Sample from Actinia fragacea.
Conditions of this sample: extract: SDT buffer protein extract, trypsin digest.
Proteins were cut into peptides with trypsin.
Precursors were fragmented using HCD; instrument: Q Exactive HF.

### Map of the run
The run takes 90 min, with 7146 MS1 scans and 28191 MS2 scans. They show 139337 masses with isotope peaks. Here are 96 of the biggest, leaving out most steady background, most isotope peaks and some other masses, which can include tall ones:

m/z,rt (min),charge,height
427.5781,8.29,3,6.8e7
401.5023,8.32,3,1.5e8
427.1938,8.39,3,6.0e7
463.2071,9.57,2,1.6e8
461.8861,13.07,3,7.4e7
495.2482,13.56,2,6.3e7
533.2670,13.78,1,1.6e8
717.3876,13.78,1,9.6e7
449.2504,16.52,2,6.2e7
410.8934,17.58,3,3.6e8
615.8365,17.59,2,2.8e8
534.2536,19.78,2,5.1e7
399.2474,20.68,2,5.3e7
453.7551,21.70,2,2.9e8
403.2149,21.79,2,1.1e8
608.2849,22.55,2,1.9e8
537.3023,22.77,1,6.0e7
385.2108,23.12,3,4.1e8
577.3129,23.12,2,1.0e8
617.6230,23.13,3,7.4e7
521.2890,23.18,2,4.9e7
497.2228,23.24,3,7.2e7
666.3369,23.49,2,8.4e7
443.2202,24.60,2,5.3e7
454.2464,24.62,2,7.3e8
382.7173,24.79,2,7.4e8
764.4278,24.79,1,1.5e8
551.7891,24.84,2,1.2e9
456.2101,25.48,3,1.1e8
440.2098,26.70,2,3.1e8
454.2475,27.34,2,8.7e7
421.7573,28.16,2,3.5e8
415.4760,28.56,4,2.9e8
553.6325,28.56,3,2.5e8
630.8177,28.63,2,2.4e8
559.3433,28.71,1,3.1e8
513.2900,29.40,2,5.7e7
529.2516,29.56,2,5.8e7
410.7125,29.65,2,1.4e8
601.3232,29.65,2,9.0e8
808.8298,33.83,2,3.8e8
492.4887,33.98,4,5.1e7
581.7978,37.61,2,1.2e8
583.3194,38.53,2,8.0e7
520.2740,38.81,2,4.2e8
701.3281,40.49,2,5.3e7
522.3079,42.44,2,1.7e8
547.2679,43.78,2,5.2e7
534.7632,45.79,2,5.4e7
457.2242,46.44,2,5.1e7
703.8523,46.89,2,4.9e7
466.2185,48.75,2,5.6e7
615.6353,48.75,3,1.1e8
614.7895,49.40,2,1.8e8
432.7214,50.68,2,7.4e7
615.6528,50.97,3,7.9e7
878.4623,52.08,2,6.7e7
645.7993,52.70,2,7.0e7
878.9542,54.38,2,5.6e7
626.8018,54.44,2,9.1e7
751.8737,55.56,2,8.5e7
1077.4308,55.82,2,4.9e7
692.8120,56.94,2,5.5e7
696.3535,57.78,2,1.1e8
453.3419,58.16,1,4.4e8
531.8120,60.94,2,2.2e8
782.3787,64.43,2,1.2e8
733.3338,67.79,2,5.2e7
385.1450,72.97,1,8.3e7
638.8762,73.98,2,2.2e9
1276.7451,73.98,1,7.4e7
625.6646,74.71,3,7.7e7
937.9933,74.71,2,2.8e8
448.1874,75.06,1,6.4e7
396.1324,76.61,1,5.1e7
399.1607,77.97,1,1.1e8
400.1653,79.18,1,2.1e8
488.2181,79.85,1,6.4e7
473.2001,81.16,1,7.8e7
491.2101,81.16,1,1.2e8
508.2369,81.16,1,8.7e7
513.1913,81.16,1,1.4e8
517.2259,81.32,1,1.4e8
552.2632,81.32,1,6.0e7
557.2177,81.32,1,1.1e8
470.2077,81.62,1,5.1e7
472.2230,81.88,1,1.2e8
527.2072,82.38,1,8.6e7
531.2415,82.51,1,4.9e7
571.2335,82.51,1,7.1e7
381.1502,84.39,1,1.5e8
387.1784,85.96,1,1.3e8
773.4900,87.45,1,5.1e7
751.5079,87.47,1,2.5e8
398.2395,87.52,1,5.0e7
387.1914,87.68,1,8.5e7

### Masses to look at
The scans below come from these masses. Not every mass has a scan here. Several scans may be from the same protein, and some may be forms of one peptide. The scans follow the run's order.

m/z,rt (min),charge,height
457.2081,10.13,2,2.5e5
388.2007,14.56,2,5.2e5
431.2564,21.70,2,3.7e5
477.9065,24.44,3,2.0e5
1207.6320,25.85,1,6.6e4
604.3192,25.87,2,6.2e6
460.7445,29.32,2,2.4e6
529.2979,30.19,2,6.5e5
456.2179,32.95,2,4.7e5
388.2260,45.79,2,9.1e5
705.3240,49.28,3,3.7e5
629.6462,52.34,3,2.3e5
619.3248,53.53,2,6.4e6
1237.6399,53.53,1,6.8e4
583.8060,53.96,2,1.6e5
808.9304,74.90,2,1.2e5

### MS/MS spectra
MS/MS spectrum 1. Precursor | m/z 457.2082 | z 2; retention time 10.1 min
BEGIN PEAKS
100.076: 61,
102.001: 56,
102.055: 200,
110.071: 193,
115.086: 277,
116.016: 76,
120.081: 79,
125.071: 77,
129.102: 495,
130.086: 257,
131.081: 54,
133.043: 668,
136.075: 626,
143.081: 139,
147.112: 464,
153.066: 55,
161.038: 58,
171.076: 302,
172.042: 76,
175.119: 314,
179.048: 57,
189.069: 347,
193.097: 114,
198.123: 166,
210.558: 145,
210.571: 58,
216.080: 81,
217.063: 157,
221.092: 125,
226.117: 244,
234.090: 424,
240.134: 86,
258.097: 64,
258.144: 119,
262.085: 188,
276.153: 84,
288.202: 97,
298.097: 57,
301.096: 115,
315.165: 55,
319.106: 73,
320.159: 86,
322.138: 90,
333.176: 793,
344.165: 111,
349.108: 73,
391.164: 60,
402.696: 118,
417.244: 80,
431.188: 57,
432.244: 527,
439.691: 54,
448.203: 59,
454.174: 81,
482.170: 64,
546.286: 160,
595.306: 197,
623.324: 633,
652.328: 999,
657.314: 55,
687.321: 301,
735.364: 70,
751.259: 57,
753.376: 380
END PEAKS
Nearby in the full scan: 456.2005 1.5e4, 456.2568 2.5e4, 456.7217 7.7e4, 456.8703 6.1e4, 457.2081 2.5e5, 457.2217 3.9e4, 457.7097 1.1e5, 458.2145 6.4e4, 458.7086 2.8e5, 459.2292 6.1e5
Peaks accounted for:
102.055 → immonium E
129.102 → y1-H2O
130.086 → y1-NH3
133.043 → a1
136.075 → immonium Y
147.112 → y1
193.097 → int GY-CO
221.092 → int GY
234.090 → a2
258.144 → y2-H2O
262.085 → b2
276.153 → y2
301.096 → b3-H2O
315.165 → y3-H2O
319.106 → b3
320.159 → int GYV
322.138 → int TGY
333.176 → y3
432.244 → y4
448.203 → prec-H2O^2
454.174 → a4
482.170 → b4
595.306 → y5
652.328 → y6
735.364 → y7-H2O
753.376 → y7
Call: C[Carbamidomethyl]TGYVGEK, 99%
From: Uncharacterized protein LOC116301584 (LOC116301584, A0A6P8IIG8, Actinia tenebrosa)

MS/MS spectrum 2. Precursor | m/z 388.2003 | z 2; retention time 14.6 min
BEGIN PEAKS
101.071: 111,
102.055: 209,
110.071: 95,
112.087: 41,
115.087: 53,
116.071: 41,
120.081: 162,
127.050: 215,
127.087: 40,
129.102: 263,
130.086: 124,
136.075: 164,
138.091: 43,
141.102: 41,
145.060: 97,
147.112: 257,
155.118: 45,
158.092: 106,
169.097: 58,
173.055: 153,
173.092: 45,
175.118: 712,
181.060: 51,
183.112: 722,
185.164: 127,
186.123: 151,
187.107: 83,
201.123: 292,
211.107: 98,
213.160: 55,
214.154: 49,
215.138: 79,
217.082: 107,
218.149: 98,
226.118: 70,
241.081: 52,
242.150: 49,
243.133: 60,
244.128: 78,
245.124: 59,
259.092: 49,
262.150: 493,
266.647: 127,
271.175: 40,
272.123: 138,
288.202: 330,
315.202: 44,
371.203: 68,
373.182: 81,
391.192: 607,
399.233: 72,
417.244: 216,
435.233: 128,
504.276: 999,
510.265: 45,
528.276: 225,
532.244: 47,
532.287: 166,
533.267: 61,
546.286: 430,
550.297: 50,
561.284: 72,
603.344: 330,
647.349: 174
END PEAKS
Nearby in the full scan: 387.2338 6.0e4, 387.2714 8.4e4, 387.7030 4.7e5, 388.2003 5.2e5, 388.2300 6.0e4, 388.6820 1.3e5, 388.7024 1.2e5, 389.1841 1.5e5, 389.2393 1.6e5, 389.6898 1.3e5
Peaks accounted for:
102.055 → immonium E
112.087 → immonium R-NH3
145.060 → a2
158.092 → y1-NH3
173.055 → b2
175.118 → y1
244.128 → a3
245.124 → y2-NH3
262.150 → y2
272.123 → b3
373.182 → y3-H2O
391.192 → y3
504.276 → y4
603.344 → y5
Call: GDVLESR, 80%; or anything else, 20%
From: Tropomyosin-2-like (LOC116301538, A0A6P8IIC1, Actinia tenebrosa), if the peptide is right

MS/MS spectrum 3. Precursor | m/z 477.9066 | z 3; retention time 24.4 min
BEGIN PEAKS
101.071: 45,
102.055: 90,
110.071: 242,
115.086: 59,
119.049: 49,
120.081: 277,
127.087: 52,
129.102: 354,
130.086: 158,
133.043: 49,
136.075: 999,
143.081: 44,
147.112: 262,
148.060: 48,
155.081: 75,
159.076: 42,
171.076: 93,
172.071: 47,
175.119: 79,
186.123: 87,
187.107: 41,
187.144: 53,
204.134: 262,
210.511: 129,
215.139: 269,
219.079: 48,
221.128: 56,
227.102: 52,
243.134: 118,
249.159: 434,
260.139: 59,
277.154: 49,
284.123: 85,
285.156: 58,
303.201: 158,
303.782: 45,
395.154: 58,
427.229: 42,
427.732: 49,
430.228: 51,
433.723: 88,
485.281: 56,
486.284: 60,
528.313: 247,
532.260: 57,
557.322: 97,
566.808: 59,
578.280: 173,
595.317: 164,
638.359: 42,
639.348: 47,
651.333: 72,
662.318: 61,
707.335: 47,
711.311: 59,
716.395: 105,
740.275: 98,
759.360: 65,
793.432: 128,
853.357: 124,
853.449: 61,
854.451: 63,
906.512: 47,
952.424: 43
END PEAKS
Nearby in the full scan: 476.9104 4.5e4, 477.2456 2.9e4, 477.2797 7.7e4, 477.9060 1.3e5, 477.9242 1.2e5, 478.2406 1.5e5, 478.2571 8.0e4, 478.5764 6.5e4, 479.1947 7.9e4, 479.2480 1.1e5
Peaks accounted for:
102.055 → immonium E
110.071 → immonium H
129.102 → y1-H2O
130.086 → y1-NH3
136.075 → immonium Y
147.112 → y1
172.071 → int GN
186.123 → y2-H2O
187.107 → y2-NH3
204.134 → y2
215.139 → int EI-CO
243.134 → int EI
249.159 → a2
277.154 → b2
285.156 → int IGN
303.201 → y3
427.229 → y8^2
578.280 → y11^2
716.395 → y7
853.449 → y8
854.451 → y8 iso1
Call: YIGNMHGNEIVGK, 90%
From: Carboxypeptidase D-like (LOC116297577, A0A6P8IAG7, Actinia tenebrosa)

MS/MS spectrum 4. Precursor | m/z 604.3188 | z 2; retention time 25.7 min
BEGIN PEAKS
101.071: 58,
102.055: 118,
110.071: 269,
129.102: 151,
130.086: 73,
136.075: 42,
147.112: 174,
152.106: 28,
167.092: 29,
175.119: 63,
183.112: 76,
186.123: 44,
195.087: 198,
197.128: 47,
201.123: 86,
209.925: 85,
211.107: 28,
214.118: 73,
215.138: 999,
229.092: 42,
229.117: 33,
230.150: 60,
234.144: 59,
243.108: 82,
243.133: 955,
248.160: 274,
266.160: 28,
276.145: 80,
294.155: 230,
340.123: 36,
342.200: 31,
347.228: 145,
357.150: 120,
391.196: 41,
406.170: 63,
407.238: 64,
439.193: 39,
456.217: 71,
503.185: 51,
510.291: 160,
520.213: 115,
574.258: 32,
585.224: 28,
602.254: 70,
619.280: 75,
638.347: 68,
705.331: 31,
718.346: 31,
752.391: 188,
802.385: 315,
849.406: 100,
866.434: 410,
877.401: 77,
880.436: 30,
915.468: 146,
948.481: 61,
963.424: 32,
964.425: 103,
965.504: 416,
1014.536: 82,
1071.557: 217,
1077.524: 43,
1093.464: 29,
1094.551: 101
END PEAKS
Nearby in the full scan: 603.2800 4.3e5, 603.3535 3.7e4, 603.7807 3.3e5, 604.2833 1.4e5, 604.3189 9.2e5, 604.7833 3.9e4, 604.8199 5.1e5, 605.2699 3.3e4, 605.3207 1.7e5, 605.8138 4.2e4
Peaks accounted for:
101.071 → immonium Q
102.055 → immonium E
129.102 → y1-H2O
130.086 → y1-NH3
136.075 → immonium Y
147.112 → y1
183.112 → int VT-H2O
186.123 → int VN-CO
201.123 → int VT
211.107 → int EV-H2O
214.118 → int VN
215.138 → a2
229.092 → int NN
229.117 → int EV
230.150 → y2-H2O
243.108 → int NQ
243.133 → b2
248.160 → y2
342.200 → b3
347.228 → y3
357.150 → int NNQ
391.196 → int QYV
406.170 → int NQY
456.217 → int VNNQ
510.291 → y4
520.213 → int NNQY
638.347 → y5
752.391 → y6
849.406 → y7-NH3
866.434 → y7
948.481 → y8-NH3
965.504 → y8
1077.524 → y9-NH3
1094.551 → y9
Call: LEVNNQYVTK, 99%
From: Aminopeptidase NAALADL1-like (LOC116296559, A0A6P8HYI6, Actinia tenebrosa)

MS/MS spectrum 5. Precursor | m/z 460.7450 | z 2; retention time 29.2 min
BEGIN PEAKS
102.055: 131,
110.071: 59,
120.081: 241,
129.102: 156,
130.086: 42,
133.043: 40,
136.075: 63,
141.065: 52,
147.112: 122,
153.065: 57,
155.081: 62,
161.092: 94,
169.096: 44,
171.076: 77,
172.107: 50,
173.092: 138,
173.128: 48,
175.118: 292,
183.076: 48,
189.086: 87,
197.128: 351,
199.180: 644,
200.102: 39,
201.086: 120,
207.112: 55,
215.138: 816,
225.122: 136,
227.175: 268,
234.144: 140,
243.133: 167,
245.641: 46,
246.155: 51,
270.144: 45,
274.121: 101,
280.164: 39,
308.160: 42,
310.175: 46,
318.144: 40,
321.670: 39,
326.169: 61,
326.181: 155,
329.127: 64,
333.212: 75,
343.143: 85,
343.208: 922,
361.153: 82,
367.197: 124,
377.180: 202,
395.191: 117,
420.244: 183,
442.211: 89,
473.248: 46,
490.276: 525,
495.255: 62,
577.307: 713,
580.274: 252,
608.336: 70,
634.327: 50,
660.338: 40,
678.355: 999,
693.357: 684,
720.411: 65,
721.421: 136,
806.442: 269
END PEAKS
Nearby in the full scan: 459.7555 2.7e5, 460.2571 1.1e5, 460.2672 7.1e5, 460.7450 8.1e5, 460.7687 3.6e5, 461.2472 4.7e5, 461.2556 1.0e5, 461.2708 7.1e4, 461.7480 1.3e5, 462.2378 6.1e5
Peaks accounted for:
102.055 → a1
120.081 → immonium F
161.092 → int TS-CO
169.096 → int PA
171.076 → int TS-H2O
175.118 → y1
189.086 → int TS
215.138 → a2
225.122 → b2-H2O
243.133 → b2
245.641 → y4^2
246.155 → y2
326.169 → b3-H2O
326.181 → y3-NH3
343.208 → y3
473.248 → y4-NH3
490.276 → y4
577.307 → y5
660.338 → y6-H2O
678.355 → y6
Call: ELTSFPAR, 99%
From: Reticulon-like protein (LOC116292711, A0A6P8HLT4, Actinia tenebrosa)

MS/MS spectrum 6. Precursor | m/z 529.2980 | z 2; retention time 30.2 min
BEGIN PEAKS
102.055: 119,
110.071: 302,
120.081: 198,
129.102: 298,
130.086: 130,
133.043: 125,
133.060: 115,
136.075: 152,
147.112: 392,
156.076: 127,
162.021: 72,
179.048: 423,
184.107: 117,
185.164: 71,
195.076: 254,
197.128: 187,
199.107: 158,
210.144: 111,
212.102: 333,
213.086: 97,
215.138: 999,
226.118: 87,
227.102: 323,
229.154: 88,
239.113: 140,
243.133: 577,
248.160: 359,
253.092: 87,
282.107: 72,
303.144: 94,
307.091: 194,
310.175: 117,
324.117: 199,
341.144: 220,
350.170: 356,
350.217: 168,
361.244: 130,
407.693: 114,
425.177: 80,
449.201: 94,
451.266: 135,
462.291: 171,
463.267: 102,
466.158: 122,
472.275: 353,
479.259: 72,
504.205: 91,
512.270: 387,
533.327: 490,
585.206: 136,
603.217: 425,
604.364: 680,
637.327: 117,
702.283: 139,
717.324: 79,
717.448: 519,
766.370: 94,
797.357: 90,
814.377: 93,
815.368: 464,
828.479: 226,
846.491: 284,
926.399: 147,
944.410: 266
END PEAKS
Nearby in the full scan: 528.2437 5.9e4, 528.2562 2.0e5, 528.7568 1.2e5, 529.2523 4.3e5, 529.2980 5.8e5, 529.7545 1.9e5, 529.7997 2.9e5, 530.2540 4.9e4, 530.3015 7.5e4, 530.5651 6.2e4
Peaks accounted for:
102.055 → immonium E
129.102 → y1-H2O
130.086 → y1-NH3
147.112 → y1
184.107 → a2
195.076 → b2-NH3
212.102 → b2
248.160 → y2
324.117 → b3-NH3
341.144 → b3
361.244 → y3
462.291 → y4
463.267 → y9-H2O^2
472.275 → y9^2
533.327 → y5
604.364 → y6
717.448 → y7
828.479 → y8-H2O
846.491 → y8
Call: NPELAATLTK, 99%
From: Glutathione hydrolase 1 proenzyme-like (LOC116304789, A0A6P8ITA0, Actinia tenebrosa)

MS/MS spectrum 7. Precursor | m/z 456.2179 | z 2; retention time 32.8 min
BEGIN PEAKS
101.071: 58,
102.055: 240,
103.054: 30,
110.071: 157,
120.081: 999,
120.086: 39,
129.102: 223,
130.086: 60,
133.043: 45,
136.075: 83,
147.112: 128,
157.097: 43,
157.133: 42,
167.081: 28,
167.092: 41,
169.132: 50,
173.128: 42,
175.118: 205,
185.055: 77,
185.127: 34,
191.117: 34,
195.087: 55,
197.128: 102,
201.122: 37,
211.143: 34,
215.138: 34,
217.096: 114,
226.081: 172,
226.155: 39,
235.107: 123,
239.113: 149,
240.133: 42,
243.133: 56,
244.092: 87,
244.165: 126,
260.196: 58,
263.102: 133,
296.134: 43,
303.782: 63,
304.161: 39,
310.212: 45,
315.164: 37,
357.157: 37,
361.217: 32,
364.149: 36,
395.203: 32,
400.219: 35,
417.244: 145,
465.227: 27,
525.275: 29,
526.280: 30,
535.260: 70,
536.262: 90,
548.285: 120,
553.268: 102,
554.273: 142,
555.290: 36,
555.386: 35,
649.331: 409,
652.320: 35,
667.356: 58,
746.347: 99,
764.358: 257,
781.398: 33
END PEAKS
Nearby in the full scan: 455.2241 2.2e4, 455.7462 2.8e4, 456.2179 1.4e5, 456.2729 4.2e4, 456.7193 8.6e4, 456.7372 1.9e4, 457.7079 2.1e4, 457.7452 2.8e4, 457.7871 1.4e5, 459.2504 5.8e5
Peaks accounted for:
102.055 → immonium E
120.081 → immonium F
175.118 → y1
215.138 → int LE-CO
235.107 → a2
243.133 → int LE
263.102 → b2
304.161 → y2
364.149 → b3
400.219 → y3-NH3
417.244 → y3
548.285 → y4
649.331 → y5
746.347 → y6-H2O
764.358 → y6
Call: FDTMLER, 99%
From: Aminopeptidase NAALADL1-like (LOC116296559, A0A6P8HYI6, Actinia tenebrosa)

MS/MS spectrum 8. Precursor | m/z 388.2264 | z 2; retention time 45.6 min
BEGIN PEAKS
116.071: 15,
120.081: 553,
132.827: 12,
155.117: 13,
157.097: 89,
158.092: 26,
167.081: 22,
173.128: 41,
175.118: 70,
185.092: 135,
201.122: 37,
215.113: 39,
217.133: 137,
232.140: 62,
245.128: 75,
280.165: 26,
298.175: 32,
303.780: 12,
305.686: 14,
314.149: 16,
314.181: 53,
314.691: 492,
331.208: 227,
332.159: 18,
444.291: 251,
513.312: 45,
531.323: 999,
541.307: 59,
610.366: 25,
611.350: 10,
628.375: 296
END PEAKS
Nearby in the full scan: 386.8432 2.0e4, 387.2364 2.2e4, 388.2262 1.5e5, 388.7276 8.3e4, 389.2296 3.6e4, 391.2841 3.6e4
Peaks accounted for:
157.097 → int VG
158.092 → y1-NH3
175.118 → y1
217.133 → a2
245.128 → b2
314.149 → b3-H2O
332.159 → b3
444.291 → y4
513.312 → y5-H2O
531.323 → y5
Call: LMSVGLR, 75%; or anything else, 25%
From: F-box/LRR-repeat protein 2-like (LOC116292081, A0A6P8HRB1, Actinia tenebrosa), if the peptide is right

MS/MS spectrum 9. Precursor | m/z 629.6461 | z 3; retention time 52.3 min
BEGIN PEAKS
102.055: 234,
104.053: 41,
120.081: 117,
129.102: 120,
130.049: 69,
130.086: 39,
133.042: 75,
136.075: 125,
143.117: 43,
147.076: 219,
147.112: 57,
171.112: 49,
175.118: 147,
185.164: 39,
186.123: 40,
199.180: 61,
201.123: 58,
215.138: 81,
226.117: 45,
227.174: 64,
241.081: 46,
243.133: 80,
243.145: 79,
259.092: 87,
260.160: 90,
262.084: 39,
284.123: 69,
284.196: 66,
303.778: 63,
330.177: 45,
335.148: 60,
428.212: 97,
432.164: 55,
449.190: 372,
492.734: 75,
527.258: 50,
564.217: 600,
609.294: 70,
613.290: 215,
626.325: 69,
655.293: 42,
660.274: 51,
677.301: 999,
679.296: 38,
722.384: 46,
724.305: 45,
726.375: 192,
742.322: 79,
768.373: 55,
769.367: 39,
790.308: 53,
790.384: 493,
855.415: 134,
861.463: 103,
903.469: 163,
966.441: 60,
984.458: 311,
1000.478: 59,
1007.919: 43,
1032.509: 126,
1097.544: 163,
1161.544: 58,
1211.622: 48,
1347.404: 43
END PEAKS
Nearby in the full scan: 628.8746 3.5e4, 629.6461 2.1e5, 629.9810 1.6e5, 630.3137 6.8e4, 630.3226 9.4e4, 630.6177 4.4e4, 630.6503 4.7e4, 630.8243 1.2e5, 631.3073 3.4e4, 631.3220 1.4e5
Peaks accounted for:
102.055 → immonium E
133.042 → immonium C(cam)
175.118 → y1
199.180 → int LI-CO
215.138 → int EI-CO
226.117 → b2-NH3
227.174 → int LI
241.081 → int EE-H2O
243.133 → int EI
243.145 → b2
259.092 → int EE
284.123 → int PGE
330.177 → b3
335.148 → y2
428.212 → b8^2
432.164 → y3-NH3
449.190 → y3
492.734 → b9^2
564.217 → y4
613.290 → b6
655.293 → int PGEIEE
660.274 → y5-NH3
677.301 → y5
726.375 → b7
768.373 → b14-NH3^2
790.384 → y6
855.415 → b8
903.469 → y7
966.441 → b9-H2O
984.458 → b9
1032.509 → y8
1097.544 → b10
1161.544 → y9
Call: NKSPGEIEELILDNC[Carbamidomethyl]R, 98%
From: Acidic leucine-rich nuclear phosphoprotein 32 family member B-like (LOC116288169, A0A6P8HDY6, Actinia tenebrosa)

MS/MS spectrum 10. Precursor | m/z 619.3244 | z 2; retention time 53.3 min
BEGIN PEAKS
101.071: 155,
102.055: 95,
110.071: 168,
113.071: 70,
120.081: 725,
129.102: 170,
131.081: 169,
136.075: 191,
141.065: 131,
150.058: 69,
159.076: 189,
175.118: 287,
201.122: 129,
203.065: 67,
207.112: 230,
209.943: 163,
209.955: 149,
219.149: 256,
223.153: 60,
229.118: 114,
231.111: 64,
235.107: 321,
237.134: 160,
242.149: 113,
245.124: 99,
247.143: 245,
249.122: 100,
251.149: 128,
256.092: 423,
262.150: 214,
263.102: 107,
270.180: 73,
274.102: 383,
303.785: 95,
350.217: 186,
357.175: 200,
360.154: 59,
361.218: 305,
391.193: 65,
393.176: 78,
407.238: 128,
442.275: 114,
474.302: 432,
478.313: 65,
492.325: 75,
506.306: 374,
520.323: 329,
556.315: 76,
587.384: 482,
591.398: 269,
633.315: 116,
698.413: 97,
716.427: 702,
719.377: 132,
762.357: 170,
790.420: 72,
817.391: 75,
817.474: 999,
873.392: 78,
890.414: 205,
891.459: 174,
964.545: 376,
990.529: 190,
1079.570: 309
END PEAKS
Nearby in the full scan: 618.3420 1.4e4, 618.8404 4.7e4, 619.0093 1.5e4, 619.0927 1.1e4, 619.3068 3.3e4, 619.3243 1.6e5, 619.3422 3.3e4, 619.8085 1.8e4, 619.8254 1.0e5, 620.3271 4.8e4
Peaks accounted for:
102.055 → immonium E
120.081 → immonium F
131.081 → a2
141.065 → b2-H2O
159.076 → b2
175.118 → y1
203.065 → int SD
231.111 → int FT-H2O
235.107 → int DF-CO
245.124 → y2-NH3
249.122 → int FT
256.092 → b3-H2O
262.150 → y2
263.102 → int DF
274.102 → b3
361.218 → y3
474.302 → y4
587.384 → y5
698.413 → y6-H2O
716.427 → y6
817.474 → y7
964.545 → y8
1079.570 → y9
Call: ASDFTELIVSR, 99%
From: Reticulon-like protein (LOC116292711, A0A6P8HLT4, Actinia tenebrosa)

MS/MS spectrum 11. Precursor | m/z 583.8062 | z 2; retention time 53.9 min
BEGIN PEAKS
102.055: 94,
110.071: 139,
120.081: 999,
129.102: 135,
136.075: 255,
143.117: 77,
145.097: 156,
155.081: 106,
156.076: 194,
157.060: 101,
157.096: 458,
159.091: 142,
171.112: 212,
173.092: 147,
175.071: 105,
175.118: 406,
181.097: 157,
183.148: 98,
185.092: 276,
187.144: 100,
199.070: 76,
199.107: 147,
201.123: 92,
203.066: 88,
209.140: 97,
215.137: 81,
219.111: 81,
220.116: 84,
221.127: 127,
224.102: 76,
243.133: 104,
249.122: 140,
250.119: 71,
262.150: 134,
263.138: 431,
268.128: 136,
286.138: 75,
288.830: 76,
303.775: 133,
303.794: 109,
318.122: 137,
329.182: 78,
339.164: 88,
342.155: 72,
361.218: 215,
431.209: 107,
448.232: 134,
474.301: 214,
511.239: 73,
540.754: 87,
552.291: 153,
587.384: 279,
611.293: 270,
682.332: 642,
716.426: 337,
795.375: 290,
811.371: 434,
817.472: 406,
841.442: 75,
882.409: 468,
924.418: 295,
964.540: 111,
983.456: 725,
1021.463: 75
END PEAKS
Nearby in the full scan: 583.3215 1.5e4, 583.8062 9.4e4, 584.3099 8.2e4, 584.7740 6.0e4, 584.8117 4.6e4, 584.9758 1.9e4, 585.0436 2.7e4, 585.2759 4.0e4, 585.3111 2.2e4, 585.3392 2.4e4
Against scan 10, the neutral mass is about 71.04 Da lighter. The peaks in common include scan 10's y1, y2, y3, y4, y5, y6, y7 and y8. Moved by the same mass: that scan's b3 to 203.066 (b2 here).
Peaks accounted for:
102.055 → immonium E
120.081 → immonium F
175.071 → a2
175.118 → y1
203.066 → b2
262.150 → y2
361.218 → y3
474.301 → y4
587.384 → y5
716.426 → y6
817.472 → y7
964.540 → y8
Call: SDFTELIVSR, 99%
From: Reticulon-like protein (LOC116292711, A0A6P8HLT4, Actinia tenebrosa)

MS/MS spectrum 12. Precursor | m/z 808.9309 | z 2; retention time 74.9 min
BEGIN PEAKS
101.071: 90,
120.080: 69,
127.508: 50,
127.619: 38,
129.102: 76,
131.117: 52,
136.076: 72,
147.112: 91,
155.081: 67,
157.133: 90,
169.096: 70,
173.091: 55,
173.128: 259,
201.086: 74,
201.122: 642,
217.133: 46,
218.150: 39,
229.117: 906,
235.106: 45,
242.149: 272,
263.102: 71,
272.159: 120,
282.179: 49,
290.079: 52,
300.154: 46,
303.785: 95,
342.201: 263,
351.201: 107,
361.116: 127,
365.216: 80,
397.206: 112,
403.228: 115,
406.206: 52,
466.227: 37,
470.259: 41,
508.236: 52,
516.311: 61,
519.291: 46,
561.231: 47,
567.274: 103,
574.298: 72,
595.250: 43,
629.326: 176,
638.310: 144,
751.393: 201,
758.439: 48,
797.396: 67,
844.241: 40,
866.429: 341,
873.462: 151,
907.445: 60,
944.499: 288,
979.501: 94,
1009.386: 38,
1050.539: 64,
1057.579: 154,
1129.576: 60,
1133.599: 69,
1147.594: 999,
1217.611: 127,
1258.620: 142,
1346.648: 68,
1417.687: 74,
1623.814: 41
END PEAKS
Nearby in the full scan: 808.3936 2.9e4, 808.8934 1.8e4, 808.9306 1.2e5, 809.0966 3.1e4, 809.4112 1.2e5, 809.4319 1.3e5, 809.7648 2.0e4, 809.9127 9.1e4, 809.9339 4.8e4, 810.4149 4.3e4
Peaks accounted for:
101.071 → immonium Q
120.080 → immonium F
129.102 → y1-H2O
147.112 → y1
155.081 → int AT-H2O
169.096 → int PA
173.091 → int AT
201.122 → a2
229.117 → b2
242.149 → int IQ
282.179 → int PAI
300.154 → int AID
342.201 → b3
351.201 → y3
397.206 → int PAID
466.227 → y4
470.259 → b4
567.274 → y5
574.298 → y11^2
629.326 → y12-H2O^2
638.310 → y6
751.393 → y7
866.429 → y8
979.501 → y9
1050.539 → y10
1129.576 → y11-H2O
1147.594 → y11
1258.620 → y12-NH3
Call: DLIQPAIDLATN[Deamidated]GFK, 98%
From: Glutathione hydrolase 1 proenzyme-like (LOC116304789, A0A6P8ITA0, Actinia tenebrosa)

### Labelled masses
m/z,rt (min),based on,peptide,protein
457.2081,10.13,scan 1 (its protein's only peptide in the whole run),C[Carbamidomethyl]TGYVGEK,Uncharacterized protein LOC116301584 (A0A6P8IIG8) (rests on one peptide)
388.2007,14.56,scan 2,GDVLESR (uncertain),"Tropomyosin-2-like (A0A6P8IIC1), if the peptide is right"
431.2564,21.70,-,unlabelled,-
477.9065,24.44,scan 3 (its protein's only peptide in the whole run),YIGNMHGNEIVGK,Carboxypeptidase D-like (A0A6P8IAG7) (rests on one peptide)
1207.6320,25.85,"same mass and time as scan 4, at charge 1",LEVNNQYVTK,Aminopeptidase NAALADL1-like (A0A6P8HYI6)
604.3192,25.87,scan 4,LEVNNQYVTK,Aminopeptidase NAALADL1-like (A0A6P8HYI6)
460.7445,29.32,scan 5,ELTSFPAR,Reticulon-like protein (A0A6P8HLT4)
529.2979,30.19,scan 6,NPELAATLTK,Glutathione hydrolase 1 proenzyme-like (A0A6P8ITA0)
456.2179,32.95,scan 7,FDTMLER,Aminopeptidase NAALADL1-like (A0A6P8HYI6)
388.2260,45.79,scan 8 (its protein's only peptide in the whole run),LMSVGLR (uncertain),"F-box/LRR-repeat protein 2-like (A0A6P8HRB1), if the peptide is right (rests on one peptide)"
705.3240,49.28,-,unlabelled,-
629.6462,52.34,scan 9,NKSPGEIEELILDNC[Carbamidomethyl]R,Acidic leucine-rich nuclear phosphoprotein 32 family member B-like (A0A6P8HDY6)
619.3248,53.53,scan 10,ASDFTELIVSR,Reticulon-like protein (A0A6P8HLT4)
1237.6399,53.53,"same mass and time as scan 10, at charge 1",ASDFTELIVSR,Reticulon-like protein (A0A6P8HLT4)
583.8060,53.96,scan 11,SDFTELIVSR,Reticulon-like protein (A0A6P8HLT4)
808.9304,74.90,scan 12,DLIQPAIDLATN[Deamidated]GFK,Glutathione hydrolase 1 proenzyme-like (A0A6P8ITA0)

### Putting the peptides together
- Scans 4 and 7: 2 peptides of Aminopeptidase NAALADL1-like (LOC116296559, A0A6P8HYI6, Actinia tenebrosa). These scans cover residues 113-122 and 262-268 of its 415 residues.
- Scans 5, 10 and 11: 3 peptides of Reticulon-like protein (LOC116292711, A0A6P8HLT4, Actinia tenebrosa). These scans cover residues 88-95 and 189-199 of its 296 residues.
- Scans 6 and 12: 2 peptides of Glutathione hydrolase 1 proenzyme-like (LOC116304789, A0A6P8ITA0, Actinia tenebrosa). These scans cover residues 170-184 and 225-234 of its 586 residues.